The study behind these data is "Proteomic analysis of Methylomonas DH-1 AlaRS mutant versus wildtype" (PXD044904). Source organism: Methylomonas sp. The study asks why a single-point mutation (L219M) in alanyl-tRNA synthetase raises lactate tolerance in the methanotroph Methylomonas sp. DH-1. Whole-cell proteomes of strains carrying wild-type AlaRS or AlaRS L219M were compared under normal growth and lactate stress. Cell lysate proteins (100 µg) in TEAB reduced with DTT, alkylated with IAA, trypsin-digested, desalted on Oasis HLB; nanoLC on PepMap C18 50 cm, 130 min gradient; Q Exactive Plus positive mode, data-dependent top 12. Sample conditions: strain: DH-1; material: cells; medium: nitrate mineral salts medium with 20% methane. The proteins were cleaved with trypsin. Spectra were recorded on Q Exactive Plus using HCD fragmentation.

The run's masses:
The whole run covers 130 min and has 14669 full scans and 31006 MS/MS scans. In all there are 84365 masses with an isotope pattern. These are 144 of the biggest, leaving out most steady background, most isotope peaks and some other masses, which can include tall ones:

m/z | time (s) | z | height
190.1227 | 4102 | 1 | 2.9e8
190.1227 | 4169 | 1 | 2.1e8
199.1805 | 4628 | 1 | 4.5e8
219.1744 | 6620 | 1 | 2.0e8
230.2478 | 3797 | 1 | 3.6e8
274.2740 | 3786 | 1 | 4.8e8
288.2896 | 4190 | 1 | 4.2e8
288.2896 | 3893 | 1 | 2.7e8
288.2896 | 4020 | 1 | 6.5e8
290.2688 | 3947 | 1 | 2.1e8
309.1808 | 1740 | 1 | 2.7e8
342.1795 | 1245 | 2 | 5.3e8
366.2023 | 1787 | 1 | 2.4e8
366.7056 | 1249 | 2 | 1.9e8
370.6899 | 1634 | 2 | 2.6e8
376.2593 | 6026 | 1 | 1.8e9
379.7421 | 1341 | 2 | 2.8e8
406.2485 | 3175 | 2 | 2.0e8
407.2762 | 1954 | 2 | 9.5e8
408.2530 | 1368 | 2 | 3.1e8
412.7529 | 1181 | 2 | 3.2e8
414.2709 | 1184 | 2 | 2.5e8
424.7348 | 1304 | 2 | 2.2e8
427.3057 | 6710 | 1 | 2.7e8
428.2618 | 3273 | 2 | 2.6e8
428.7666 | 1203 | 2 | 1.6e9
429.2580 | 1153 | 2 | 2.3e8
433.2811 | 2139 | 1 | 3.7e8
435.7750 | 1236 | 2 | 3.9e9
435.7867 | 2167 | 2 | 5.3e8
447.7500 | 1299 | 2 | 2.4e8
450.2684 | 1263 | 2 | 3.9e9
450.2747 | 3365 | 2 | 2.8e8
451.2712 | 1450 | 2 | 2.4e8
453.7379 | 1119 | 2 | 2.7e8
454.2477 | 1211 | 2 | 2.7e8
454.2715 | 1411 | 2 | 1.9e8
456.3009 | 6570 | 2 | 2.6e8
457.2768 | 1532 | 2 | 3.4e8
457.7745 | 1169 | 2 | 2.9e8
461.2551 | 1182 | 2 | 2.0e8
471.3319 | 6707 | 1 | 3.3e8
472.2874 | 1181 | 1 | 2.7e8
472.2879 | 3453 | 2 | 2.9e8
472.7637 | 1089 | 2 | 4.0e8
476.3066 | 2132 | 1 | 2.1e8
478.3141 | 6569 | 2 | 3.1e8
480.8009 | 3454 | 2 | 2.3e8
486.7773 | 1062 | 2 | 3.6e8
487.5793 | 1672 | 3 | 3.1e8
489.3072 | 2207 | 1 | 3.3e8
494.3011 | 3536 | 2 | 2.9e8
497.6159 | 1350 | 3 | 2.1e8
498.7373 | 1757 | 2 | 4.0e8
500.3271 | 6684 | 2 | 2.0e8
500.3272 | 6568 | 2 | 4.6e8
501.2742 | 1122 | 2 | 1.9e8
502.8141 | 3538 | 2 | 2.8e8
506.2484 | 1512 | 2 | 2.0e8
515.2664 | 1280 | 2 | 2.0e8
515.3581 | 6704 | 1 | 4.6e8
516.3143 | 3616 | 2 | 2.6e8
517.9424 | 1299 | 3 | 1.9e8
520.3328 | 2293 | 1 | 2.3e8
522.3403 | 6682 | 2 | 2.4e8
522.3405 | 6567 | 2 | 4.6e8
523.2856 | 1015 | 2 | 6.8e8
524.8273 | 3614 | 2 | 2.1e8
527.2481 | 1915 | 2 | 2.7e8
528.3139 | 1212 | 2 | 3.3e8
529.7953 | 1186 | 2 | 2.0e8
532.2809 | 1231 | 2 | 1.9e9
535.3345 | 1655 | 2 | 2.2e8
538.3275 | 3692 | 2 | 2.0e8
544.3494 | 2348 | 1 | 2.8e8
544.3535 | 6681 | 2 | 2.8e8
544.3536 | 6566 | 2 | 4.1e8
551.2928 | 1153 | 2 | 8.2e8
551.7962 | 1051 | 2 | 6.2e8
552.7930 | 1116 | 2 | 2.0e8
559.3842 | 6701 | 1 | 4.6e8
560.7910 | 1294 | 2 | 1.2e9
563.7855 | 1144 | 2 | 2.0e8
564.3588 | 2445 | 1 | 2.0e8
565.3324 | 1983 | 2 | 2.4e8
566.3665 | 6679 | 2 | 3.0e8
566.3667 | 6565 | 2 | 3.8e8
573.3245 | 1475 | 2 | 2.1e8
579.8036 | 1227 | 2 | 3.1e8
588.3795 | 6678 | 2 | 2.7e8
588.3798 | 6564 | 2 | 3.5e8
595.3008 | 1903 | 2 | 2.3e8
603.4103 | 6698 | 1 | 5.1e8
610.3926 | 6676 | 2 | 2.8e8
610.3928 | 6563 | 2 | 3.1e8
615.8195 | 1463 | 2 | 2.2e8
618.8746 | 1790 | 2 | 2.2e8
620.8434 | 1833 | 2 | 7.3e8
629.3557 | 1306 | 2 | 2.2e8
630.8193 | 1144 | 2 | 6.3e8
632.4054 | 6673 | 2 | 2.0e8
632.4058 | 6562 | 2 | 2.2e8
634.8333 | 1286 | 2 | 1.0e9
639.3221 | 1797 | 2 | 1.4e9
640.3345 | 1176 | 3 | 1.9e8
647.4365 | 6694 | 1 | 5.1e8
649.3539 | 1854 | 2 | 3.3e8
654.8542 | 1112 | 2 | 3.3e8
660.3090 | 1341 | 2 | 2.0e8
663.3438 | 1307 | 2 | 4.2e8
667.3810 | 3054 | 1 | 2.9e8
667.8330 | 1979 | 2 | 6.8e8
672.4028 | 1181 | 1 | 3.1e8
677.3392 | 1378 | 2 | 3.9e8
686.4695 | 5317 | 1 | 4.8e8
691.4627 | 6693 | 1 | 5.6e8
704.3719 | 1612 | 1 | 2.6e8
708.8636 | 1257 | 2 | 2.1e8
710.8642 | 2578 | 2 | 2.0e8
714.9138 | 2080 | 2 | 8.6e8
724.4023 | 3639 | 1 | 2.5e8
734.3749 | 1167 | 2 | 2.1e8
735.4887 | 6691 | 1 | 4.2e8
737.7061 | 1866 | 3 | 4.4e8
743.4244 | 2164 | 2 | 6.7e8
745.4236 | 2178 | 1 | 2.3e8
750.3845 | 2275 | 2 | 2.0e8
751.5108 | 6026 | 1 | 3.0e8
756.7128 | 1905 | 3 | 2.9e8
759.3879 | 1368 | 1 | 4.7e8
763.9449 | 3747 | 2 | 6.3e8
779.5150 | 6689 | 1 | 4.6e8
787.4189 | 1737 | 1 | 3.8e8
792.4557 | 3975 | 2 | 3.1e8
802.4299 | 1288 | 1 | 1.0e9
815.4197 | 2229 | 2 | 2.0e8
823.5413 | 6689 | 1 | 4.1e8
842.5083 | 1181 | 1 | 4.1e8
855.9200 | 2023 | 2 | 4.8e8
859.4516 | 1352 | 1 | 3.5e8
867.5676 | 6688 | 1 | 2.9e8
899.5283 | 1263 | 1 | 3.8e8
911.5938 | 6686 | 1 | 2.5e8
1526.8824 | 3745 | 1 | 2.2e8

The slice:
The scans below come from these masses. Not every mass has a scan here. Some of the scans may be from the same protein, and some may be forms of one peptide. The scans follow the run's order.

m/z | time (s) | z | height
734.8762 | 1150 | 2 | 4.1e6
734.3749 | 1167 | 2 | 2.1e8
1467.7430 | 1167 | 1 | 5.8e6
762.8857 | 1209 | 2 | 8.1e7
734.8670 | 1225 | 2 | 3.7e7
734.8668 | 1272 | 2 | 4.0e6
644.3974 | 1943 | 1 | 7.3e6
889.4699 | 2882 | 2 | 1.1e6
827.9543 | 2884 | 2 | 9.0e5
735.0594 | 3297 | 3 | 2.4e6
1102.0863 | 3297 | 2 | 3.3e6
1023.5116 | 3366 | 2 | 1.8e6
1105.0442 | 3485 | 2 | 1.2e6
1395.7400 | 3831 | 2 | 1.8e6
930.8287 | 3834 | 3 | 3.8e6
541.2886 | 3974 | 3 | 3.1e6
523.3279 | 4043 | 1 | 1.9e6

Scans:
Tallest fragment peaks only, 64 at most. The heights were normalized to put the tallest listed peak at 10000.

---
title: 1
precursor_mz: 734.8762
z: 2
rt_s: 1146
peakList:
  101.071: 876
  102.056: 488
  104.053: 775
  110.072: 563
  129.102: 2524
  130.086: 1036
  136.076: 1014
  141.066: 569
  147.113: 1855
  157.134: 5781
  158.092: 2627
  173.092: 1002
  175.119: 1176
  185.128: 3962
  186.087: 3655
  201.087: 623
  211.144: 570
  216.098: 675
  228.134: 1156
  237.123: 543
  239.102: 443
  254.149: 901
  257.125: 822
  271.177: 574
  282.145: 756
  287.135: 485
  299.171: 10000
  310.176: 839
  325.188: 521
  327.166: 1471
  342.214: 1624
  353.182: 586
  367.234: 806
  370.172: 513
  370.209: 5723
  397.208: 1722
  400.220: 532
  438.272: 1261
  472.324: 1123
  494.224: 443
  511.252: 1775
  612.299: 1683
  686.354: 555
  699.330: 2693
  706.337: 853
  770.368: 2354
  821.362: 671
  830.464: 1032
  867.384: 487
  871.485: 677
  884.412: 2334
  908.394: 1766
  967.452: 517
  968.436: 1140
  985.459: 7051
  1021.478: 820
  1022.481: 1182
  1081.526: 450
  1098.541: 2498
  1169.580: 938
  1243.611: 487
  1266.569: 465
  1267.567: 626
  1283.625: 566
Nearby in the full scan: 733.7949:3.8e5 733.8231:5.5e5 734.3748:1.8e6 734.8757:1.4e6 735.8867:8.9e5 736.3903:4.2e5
Peptide call: ALNAITNASTNSYK at M+1 (0.99)
Peak labels:
  129.102 y1-H2O
  130.086 y1-NH3
  136.076 immonium Y
  147.113 y1
  157.134 a2
  158.092 int NA-CO
  185.128 b2
  186.087 int NA
  216.098 int TN
  228.134 int LN
  271.177 a3
  282.145 b3-NH3
  287.135 int TNA
  299.171 b3
  310.176 y2
  342.214 a4
  353.182 b4-NH3
  370.209 b4
  397.208 y3
  400.220 int NAIT
  494.224 y4-NH3
  511.252 y4
  612.299 y5
  699.330 y6
  770.368 y7
  867.384 y8-NH3
  884.412 y8
  967.452 y9-H2O
  968.436 y9-NH3
  985.459 y9
  1098.541 y10
  1169.580 y11
  1283.625 y12

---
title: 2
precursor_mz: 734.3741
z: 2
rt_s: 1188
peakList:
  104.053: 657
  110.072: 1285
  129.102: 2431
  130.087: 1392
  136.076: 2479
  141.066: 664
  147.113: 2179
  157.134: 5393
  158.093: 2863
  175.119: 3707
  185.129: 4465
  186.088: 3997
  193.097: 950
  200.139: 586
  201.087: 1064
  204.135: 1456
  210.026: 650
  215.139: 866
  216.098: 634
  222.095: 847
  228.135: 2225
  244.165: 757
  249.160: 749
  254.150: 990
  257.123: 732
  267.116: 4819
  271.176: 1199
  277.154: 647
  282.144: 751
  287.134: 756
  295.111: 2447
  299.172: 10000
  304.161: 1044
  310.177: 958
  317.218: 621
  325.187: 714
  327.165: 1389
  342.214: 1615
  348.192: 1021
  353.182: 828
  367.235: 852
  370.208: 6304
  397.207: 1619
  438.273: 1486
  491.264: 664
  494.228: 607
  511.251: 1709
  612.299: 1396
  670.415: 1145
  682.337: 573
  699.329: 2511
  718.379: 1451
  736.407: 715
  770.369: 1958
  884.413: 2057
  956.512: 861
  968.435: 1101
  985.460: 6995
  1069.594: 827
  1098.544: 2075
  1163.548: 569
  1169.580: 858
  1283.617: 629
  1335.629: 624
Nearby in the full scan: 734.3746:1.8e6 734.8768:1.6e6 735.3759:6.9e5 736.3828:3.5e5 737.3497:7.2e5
Peptide call: ALNAITNASTNSYK (0.99)
Peak labels:
  129.102 y1-H2O
  130.087 y1-NH3
  136.076 immonium Y
  147.113 y1
  157.134 a2
  158.093 int NA-CO
  185.129 b2
  186.088 int NA
  200.139 int LN-CO
  215.139 int IT
  216.098 int TN
  228.135 int LN
  271.176 a3
  282.144 b3-NH3
  287.134 int TNA
  299.172 b3
  310.177 y2
  342.214 a4
  353.182 b4-NH3
  370.208 b4
  397.207 y3
  494.228 y4-NH3
  511.251 y4
  612.299 y5
  699.329 y6
  770.369 y7
  884.413 y8
  968.435 y9-NH3
  985.460 y9
  1098.544 y10
  1169.580 y11
  1283.617 y12

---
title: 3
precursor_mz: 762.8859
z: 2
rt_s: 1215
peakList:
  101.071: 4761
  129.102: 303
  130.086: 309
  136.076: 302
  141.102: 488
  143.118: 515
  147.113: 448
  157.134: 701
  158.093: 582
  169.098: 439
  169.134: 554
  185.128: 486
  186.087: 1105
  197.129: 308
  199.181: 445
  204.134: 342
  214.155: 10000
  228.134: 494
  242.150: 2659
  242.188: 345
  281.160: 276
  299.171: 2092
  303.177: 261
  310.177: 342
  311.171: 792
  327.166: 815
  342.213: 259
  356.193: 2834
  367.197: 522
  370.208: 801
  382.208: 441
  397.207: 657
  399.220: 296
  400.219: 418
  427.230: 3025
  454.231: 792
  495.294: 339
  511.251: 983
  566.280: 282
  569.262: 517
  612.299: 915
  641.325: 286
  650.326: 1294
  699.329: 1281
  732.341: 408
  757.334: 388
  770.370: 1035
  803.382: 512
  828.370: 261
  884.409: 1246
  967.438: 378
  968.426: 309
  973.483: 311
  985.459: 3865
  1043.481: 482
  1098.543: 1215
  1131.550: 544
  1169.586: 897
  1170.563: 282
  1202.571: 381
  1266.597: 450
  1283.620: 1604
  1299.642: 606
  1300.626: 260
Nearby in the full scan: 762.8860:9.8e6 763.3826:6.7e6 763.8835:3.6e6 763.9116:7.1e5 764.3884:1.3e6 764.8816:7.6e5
Compared with scan 2, this peptide measures about 57.02 Da heavier. Shared peaks include scan 2's y5, y6, y7, y8, y9, y10, y11 and y12. Moved by the same mass: that scan's b2 to 242.150, b3 to 356.193, b4 to 427.230.
Peptide call: (cam)-ALNAITNASTNSYK (0.65); alternatively another sequence or form (0.35)
Peak labels:
  101.071 a1
  129.102 y1-H2O
  130.086 y1-NH3
  136.076 immonium Y
  147.113 y1
  157.134 int AI-CO
  158.093 int NA-CO
  185.128 int AI
  186.087 int NA
  214.155 a2
  228.134 int LN
  242.150 b2
  299.171 int LNA
  310.177 y2
  356.193 b3
  397.207 y3
  400.219 int NAIT
  427.230 b4
  511.251 y4
  612.299 y5
  699.329 y6
  770.370 y7
  884.409 y8
  968.426 y9-NH3
  985.459 y9
  1098.543 y10
  1169.586 y11
  1266.597 y12-NH3
  1283.620 y12

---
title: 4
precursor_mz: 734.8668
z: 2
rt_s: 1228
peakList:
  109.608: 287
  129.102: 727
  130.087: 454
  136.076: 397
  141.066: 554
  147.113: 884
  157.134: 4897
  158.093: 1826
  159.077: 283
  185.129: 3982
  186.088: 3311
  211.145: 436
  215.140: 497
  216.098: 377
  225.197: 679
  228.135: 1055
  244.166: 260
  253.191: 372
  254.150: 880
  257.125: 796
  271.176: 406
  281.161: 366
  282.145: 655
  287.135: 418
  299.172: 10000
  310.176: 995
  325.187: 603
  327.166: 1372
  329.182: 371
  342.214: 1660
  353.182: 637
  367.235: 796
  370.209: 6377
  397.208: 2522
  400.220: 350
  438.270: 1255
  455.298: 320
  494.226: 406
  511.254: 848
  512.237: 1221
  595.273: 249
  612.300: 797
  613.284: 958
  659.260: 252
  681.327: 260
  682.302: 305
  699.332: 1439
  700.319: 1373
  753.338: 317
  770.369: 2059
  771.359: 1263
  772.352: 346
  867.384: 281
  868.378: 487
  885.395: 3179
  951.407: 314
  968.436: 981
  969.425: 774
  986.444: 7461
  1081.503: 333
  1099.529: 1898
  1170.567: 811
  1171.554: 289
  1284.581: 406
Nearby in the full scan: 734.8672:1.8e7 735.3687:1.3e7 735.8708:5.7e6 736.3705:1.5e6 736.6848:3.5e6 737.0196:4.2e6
Against scan 2, this peptide measures about 0.99 Da heavier. The peaks in common include scan 2's b4, y1, y2, y3, y4, y5, y6 and y7. Shifted by that mass: that scan's y8 to 885.395, y9 to 986.444, y10 to 1099.529, y11 to 1170.567.
Peptide call: ALNAITN(deam)ASTNSYK (0.65); alternatively ALNAITNASTN(deam)SYK (0.30)
Too few site-determining ions to place the modification firmly.
Peak labels, assuming the first:
  129.102 y1-H2O
  130.087 y1-NH3
  136.076 immonium Y
  141.066 int AS-H2O
  147.113 y1
  157.134 a2
  158.093 int NA-CO
  159.077 int AS
  185.129 b2
  186.088 int NA
  215.140 int IT
  216.098 int TN
  228.135 int LN
  271.176 a3
  281.161 b3-H2O
  282.145 b3-NH3
  299.172 b3
  310.176 y2
  342.214 a4
  353.182 b4-NH3
  370.209 b4
  397.208 y3
  400.220 int NAIT
  494.226 y4-NH3
  511.254 y4
  595.273 y5-NH3
  612.300 y5
  681.327 y6-H2O
  682.302 y6-NH3
  699.332 y6
  753.338 y7-NH3
  770.369 y7
  867.384 y8-H2O
  885.395 y8
  968.436 y9-H2O
  969.425 y9-NH3
  986.444 y9
  1099.529 y10
  1170.567 y11

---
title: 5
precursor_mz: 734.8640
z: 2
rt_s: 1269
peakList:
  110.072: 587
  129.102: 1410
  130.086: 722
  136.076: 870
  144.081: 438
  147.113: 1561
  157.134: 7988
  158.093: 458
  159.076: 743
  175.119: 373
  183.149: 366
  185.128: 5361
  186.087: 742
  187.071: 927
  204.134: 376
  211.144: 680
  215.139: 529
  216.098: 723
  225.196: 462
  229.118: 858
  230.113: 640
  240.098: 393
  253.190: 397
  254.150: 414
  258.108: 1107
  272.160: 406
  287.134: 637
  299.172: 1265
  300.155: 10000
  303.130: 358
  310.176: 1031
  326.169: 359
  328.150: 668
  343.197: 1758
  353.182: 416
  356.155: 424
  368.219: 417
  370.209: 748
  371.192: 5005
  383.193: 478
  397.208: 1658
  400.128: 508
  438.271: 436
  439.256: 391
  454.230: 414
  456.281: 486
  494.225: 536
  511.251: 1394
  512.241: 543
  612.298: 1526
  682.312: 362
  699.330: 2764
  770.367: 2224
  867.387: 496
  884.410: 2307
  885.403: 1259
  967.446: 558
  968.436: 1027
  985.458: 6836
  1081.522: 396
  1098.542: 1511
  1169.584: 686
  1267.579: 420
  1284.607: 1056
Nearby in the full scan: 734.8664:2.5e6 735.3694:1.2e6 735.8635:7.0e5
Relative to scan 2, the neutral mass is about 0.98 Da heavier. Recurring here: that scan's y4, y5, y6, y7, y8, y9, y10 and y11. Moved by the same mass: scan 2's b3 to 300.155, b4 to 371.192, y12 to 1284.607.
Peptide call: ALN(deam)AITNASTNSYK (0.99)
Peak labels:
  129.102 y1-H2O
  130.086 y1-NH3
  136.076 immonium Y
  147.113 y1
  157.134 a2
  158.093 int NA-CO
  159.076 int AS
  185.128 b2
  186.087 int NA
  187.071 int N(deam)A
  215.139 int IT
  216.098 int TN
  229.118 int LN(deam)
  272.160 a3
  287.134 int TNA
  300.155 b3
  303.130 int STN
  310.176 y2
  343.197 a4
  353.182 b4-H2O
  371.192 b4
  397.208 y3
  494.225 y4-NH3
  511.251 y4
  612.298 y5
  699.330 y6
  770.367 y7
  867.387 y8-NH3
  884.410 y8
  967.446 y9-H2O
  968.436 y9-NH3
  985.458 y9
  1081.522 y10-NH3
  1098.542 y10
  1169.584 y11
  1267.579 y12-NH3
  1284.607 y12

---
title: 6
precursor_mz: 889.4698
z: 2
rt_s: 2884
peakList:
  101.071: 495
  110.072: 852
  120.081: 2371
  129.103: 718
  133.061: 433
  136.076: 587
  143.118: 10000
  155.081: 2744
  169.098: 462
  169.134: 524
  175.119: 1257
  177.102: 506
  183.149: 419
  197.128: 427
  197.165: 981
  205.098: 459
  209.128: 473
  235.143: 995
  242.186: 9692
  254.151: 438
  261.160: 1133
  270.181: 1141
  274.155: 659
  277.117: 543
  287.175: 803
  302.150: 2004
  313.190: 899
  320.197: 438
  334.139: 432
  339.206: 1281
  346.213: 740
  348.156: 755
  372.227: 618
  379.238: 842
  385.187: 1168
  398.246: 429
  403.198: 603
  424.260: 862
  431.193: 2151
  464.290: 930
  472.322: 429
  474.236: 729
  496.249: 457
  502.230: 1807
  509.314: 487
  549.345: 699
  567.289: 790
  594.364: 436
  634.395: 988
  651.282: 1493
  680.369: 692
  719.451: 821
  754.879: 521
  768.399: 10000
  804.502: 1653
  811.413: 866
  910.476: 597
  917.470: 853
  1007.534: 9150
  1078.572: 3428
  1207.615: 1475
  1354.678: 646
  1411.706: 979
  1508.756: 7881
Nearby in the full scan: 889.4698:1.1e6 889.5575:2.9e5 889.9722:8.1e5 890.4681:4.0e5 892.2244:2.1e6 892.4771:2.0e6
Peptide call: (cam)-LVPGFEAPVMLAYSAR (0.70); alternatively another sequence or form (0.30)
Peak labels:
  120.081 immonium F
  136.076 immonium Y
  143.118 a1
  155.081 int PG
  169.098 int AP
  169.134 int VP-CO
  175.119 y1
  177.102 int GF-CO
  197.128 int VP
  205.098 int GF
  242.186 a2
  254.151 int VPG
  270.181 b2
  277.117 int FE
  302.150 int PGF
  334.139 int GFE
  348.156 int FEA
  424.260 b4
  431.193 int PGFE
  496.249 y4
  502.230 int PGFEA
  567.289 y5
  680.369 y6
  754.879 y14++
  811.413 y7
  910.476 y8
  1007.534 y9
  1078.572 y10
  1207.615 y11
  1354.678 y12
  1411.706 y13
  1508.756 y14

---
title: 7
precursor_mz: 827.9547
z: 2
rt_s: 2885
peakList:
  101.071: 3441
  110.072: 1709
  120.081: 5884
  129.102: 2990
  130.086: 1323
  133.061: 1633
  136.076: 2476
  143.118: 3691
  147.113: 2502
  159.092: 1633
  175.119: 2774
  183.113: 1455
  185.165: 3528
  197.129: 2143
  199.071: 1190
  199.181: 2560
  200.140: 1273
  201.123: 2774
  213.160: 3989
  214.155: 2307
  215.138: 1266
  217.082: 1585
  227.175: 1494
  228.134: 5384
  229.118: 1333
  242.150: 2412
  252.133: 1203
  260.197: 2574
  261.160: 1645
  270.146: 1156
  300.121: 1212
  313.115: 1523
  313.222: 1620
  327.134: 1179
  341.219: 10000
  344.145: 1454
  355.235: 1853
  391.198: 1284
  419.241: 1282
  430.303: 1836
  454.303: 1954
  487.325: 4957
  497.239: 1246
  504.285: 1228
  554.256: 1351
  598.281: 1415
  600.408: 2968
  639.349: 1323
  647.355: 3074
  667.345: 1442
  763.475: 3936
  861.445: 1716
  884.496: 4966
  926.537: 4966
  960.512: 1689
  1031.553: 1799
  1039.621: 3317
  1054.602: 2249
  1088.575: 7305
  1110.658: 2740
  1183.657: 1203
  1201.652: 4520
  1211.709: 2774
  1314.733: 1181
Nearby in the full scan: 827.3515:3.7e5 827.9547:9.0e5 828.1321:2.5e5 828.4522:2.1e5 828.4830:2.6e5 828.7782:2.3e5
Peptide call: GGLSETALYYIGGIIK (0.99)
Peak labels:
  129.102 y1-H2O
  130.086 y1-NH3
  136.076 immonium Y
  147.113 y1
  200.140 a3
  228.134 b3
  260.197 y2
  341.219 int IGGI
  391.198 int YIGG
  430.303 y4
  487.325 y5
  497.239 int YYIG
  598.281 b7-H2O
  600.408 y6
  763.475 y7
  926.537 y8
  1039.621 y9
  1110.658 y10
  1211.709 y11

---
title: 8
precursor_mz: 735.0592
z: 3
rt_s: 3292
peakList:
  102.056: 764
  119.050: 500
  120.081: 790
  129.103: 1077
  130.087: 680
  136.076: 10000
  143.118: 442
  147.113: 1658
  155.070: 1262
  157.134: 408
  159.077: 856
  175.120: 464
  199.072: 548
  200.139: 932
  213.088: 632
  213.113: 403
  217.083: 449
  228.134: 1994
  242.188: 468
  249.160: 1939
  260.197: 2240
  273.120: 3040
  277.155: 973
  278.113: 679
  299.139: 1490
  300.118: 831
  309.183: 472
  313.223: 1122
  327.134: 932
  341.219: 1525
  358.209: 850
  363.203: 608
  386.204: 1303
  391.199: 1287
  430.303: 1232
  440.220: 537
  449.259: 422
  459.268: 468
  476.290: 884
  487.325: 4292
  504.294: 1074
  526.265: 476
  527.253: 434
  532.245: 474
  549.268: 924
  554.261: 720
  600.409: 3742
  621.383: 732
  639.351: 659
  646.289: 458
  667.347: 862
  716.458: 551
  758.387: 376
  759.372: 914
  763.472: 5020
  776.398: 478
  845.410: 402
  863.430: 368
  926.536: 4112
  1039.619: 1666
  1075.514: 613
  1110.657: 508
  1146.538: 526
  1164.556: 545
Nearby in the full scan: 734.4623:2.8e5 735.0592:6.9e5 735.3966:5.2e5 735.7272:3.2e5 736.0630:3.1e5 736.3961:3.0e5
Against scan 7, this peptide measures about 548.26 Da heavier. The peaks in common include scan 7's y2, y4, y5, y6, y7, y8, y9 and y10. Shifted by that mass: scan 7's b3 to 776.398 (b8 here).
Peptide call: TGNLYGGLSETALYYIGGIIK (0.99)
Peak labels:
  102.056 immonium E
  129.103 y1-H2O
  130.087 y1-NH3
  136.076 immonium Y
  147.113 y1
  159.077 b2
  199.072 int SE-H2O
  200.139 int NL-CO
  217.083 int SE
  228.134 int NL
  242.188 y2-H2O
  249.160 int LY-CO
  260.197 y2
  273.120 b3
  277.155 int LY
  278.113 int YGG
  299.139 int YY-CO
  327.134 int YY
  341.219 int IGGI
  358.209 a4
  386.204 b4
  391.199 int NLY
  430.303 y4
  440.220 int LYY
  487.325 y5
  532.245 b5-NH3
  549.268 b5
  600.409 y6
  646.289 b7-NH3
  758.387 b8-H2O
  759.372 b8-NH3
  763.472 y7
  776.398 b8
  845.410 b9-H2O
  863.430 b9
  926.536 y8
  1039.619 y9
  1075.514 b11-H2O
  1110.657 y10
  1146.538 b12-H2O
  1164.556 b12

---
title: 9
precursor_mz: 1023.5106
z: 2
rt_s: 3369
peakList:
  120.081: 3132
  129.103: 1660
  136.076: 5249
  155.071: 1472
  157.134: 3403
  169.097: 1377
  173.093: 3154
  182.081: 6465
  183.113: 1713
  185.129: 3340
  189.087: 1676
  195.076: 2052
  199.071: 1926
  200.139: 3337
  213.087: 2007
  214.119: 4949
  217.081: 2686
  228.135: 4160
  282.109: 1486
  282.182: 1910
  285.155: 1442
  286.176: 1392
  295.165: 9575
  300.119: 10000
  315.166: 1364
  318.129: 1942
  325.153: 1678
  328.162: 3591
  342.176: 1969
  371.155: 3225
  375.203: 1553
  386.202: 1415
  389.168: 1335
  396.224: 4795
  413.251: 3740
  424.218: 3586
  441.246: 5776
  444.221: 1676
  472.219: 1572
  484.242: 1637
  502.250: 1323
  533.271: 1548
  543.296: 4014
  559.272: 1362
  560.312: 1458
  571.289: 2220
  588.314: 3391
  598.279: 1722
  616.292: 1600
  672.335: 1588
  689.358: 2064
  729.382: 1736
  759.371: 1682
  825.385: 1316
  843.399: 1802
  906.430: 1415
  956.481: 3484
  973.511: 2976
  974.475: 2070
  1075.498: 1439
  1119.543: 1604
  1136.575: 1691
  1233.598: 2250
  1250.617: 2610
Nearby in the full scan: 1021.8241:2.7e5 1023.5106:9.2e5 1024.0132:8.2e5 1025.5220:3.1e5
Peptide call: GGVNLFTGNLYGGLSETALY (0.99)
Peak labels:
  120.081 immonium F
  136.076 immonium Y
  157.134 int AL-CO
  173.093 int TA
  182.081 y1
  185.129 int AL
  189.087 int SE-CO
  199.071 int SE-H2O
  200.139 int NL-CO
  214.119 b3
  217.081 int SE
  228.135 int NL
  285.155 int GNL
  286.176 int TAL
  295.165 y2
  300.119 int SET-H2O
  315.166 int GGLS
  318.129 int SET
  328.162 b4
  375.203 int NLF
  386.202 int TGNL
  389.168 int SETA
  413.251 a5
  424.218 b5-NH3
  441.246 b5
  571.289 b6-NH3
  588.314 b6
  672.335 b7-NH3
  689.358 b7
  843.399 b9-NH3
  956.481 b10-NH3
  973.511 b10
  1119.543 b11-NH3
  1136.575 b11
  1233.598 b13-NH3
  1250.617 b13

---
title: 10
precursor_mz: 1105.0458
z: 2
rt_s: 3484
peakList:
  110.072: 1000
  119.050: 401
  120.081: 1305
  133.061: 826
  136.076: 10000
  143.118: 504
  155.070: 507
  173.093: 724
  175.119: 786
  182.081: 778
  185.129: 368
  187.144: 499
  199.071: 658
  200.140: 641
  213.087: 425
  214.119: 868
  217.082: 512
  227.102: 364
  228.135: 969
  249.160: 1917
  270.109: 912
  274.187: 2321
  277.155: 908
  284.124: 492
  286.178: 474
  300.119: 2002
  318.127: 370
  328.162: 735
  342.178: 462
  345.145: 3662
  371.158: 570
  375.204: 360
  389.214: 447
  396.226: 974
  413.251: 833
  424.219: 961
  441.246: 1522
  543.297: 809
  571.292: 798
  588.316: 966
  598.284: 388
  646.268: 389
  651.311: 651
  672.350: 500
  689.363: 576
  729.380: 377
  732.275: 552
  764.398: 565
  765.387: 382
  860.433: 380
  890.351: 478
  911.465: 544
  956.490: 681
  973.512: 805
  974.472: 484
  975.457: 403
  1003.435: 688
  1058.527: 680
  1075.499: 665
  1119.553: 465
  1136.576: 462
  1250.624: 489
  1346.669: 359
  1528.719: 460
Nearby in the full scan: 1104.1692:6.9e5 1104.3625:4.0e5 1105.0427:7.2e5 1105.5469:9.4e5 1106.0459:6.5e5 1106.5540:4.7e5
Relative to scan 9, the neutral mass is about 163.07 Da heavier. The peaks in common include scan 9's b4, b5, b6, b7, b10, b11, b13 and y1.
Peptide call: GGVNLFTGNLYGGLSETALYY (0.99)
Peak labels:
  120.081 immonium F
  136.076 immonium Y
  173.093 int TA
  182.081 y1
  185.129 int AL
  199.071 int SE-H2O
  200.140 int NL-CO
  214.119 b3
  217.082 int SE
  228.135 int NL
  249.160 int LY-CO
  277.155 int LY
  286.178 int TAL
  328.162 b4
  345.145 y2
  375.204 int NLF
  413.251 a5
  424.219 b5-NH3
  441.246 b5
  571.292 b6-NH3
  588.316 b6
  689.363 b7
  860.433 b9
  956.490 b10-NH3
  973.512 b10
  1119.553 b11-NH3
  1136.576 b11
  1250.624 b13
  1346.669 b14-NH3

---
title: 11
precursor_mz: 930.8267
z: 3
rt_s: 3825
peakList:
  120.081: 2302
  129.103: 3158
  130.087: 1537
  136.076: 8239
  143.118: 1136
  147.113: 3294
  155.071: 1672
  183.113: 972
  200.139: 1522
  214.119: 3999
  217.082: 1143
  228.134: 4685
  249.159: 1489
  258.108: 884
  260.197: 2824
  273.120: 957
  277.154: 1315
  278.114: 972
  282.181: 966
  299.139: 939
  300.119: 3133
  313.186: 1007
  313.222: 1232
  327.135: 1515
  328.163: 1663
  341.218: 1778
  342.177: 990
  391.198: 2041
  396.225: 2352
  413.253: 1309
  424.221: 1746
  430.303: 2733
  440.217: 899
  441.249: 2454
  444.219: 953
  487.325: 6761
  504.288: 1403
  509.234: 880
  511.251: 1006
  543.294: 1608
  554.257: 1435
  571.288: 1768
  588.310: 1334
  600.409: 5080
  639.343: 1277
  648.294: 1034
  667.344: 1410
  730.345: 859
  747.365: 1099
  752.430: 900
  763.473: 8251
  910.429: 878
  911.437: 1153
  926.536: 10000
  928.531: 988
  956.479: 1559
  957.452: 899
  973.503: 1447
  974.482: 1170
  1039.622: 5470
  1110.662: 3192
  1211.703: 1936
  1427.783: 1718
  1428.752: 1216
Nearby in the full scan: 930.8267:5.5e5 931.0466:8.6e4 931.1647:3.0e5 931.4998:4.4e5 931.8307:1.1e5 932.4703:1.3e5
Against scan 10, this peptide measures about 581.38 Da heavier. Recurring here: scan 10's b3, b4, b5, b6 and b10. Moved by the same mass: scan 10's y1 to 763.473 (y7 here), y2 to 926.536 (y8 here).
Peptide call: GGVNLFTGNLYGGLSETALYYIGGIIK (0.99)
Peak labels:
  120.081 immonium F
  129.103 y1-H2O
  130.087 y1-NH3
  136.076 immonium Y
  147.113 y1
  200.139 int NL-CO
  214.119 b3
  217.082 int SE
  228.134 int NL
  249.159 int LY-CO
  260.197 y2
  273.120 int TGN
  277.154 int LY
  278.114 int YGG
  299.139 int YY-CO
  327.135 int YY
  328.163 b4
  341.218 int IGGI
  391.198 int NLY
  413.253 a5
  424.221 b5-NH3
  430.303 y4
  440.217 int LYY
  441.249 b5
  487.325 y5
  571.288 b6-NH3
  588.310 b6
  600.409 y6
  763.473 y7
  926.536 y8
  956.479 b10-NH3
  973.503 b10
  1039.622 y9
  1110.662 y10
  1211.703 y11
  1427.783 y13

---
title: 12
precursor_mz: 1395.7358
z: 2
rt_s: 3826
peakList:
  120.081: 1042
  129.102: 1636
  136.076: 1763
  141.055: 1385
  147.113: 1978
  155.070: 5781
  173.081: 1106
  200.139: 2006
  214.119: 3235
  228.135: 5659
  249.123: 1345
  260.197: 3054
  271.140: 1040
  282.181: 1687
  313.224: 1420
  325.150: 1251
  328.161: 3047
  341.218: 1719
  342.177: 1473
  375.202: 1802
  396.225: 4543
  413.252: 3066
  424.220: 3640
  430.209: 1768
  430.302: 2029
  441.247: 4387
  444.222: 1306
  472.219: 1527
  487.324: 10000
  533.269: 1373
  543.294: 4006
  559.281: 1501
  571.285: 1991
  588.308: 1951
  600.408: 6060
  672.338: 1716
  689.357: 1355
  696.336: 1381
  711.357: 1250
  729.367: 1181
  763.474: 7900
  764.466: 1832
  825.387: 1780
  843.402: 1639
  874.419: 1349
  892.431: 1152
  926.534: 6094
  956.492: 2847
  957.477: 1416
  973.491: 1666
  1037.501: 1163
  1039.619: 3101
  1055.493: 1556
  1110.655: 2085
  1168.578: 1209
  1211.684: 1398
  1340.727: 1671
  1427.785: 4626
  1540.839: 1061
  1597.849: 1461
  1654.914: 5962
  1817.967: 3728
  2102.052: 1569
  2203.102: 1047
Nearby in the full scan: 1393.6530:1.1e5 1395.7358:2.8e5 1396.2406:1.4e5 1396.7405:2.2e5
The same neutral mass as scan 11, at another charge and at about the same time. Shared peaks include that scan's y4, y5, y6, y7, y8, y9, y10 and y13.
Peptide call: GGVNLFTGNLYGGLSETALYYIGGIIK (0.99)
Peak labels:
  120.081 immonium F
  129.102 y1-H2O
  136.076 immonium Y
  147.113 y1
  200.139 int NL-CO
  214.119 b3
  228.135 int NL
  249.123 int FT
  260.197 y2
  271.140 int GVN
  328.161 b4
  341.218 int IGGI
  375.202 int NLF
  413.252 a5
  424.220 b5-NH3
  430.302 y4
  441.247 b5
  487.324 y5
  571.285 b6-NH3
  588.308 b6
  600.408 y6
  672.338 b7-NH3
  689.357 b7
  763.474 y7
  843.402 b9-NH3
  926.534 y8
  956.492 b10-NH3
  1039.619 y9
  1110.655 y10
  1427.785 y13
  1654.914 y16
  1817.967 y17

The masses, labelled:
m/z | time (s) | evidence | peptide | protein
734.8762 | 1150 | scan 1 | ALNAITNASTNSYK at M+1 | glnA
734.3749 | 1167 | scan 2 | ALNAITNASTNSYK | glnA
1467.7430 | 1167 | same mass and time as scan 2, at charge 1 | ALNAITNASTNSYK | glnA
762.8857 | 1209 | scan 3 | (cam)-ALNAITNASTNSYK (uncertain) | glnA, if the peptide is right
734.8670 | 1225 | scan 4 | ALNAITN(deam)ASTNSYK (site uncertain) | glnA
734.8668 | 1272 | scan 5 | ALN(deam)AITNASTNSYK | glnA
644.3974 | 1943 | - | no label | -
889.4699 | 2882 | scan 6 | (cam)-LVPGFEAPVMLAYSAR (uncertain) | glnA, if the peptide is right
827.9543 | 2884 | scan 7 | GGLSETALYYIGGIIK | glnA
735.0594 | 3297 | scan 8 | TGNLYGGLSETALYYIGGIIK | glnA
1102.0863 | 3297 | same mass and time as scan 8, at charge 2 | TGNLYGGLSETALYYIGGIIK | glnA
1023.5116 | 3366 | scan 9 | GGVNLFTGNLYGGLSETALY | glnA
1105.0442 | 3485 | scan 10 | GGVNLFTGNLYGGLSETALYY | glnA
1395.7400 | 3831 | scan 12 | GGVNLFTGNLYGGLSETALYYIGGIIK | glnA
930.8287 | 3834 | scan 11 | GGVNLFTGNLYGGLSETALYYIGGIIK | glnA
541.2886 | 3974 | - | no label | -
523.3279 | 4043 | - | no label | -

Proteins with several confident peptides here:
- Scans 1, 2, 4, 5, 7, 8, 9, 10, 11 and 12: 6 peptides of Glutamine synthetase (glnA, A0A291ILR8, Methylomonas koyamae). These scans cover residues 278-304 and 308-321 of its 469 residues. Scans 3 and 6 may belong here too.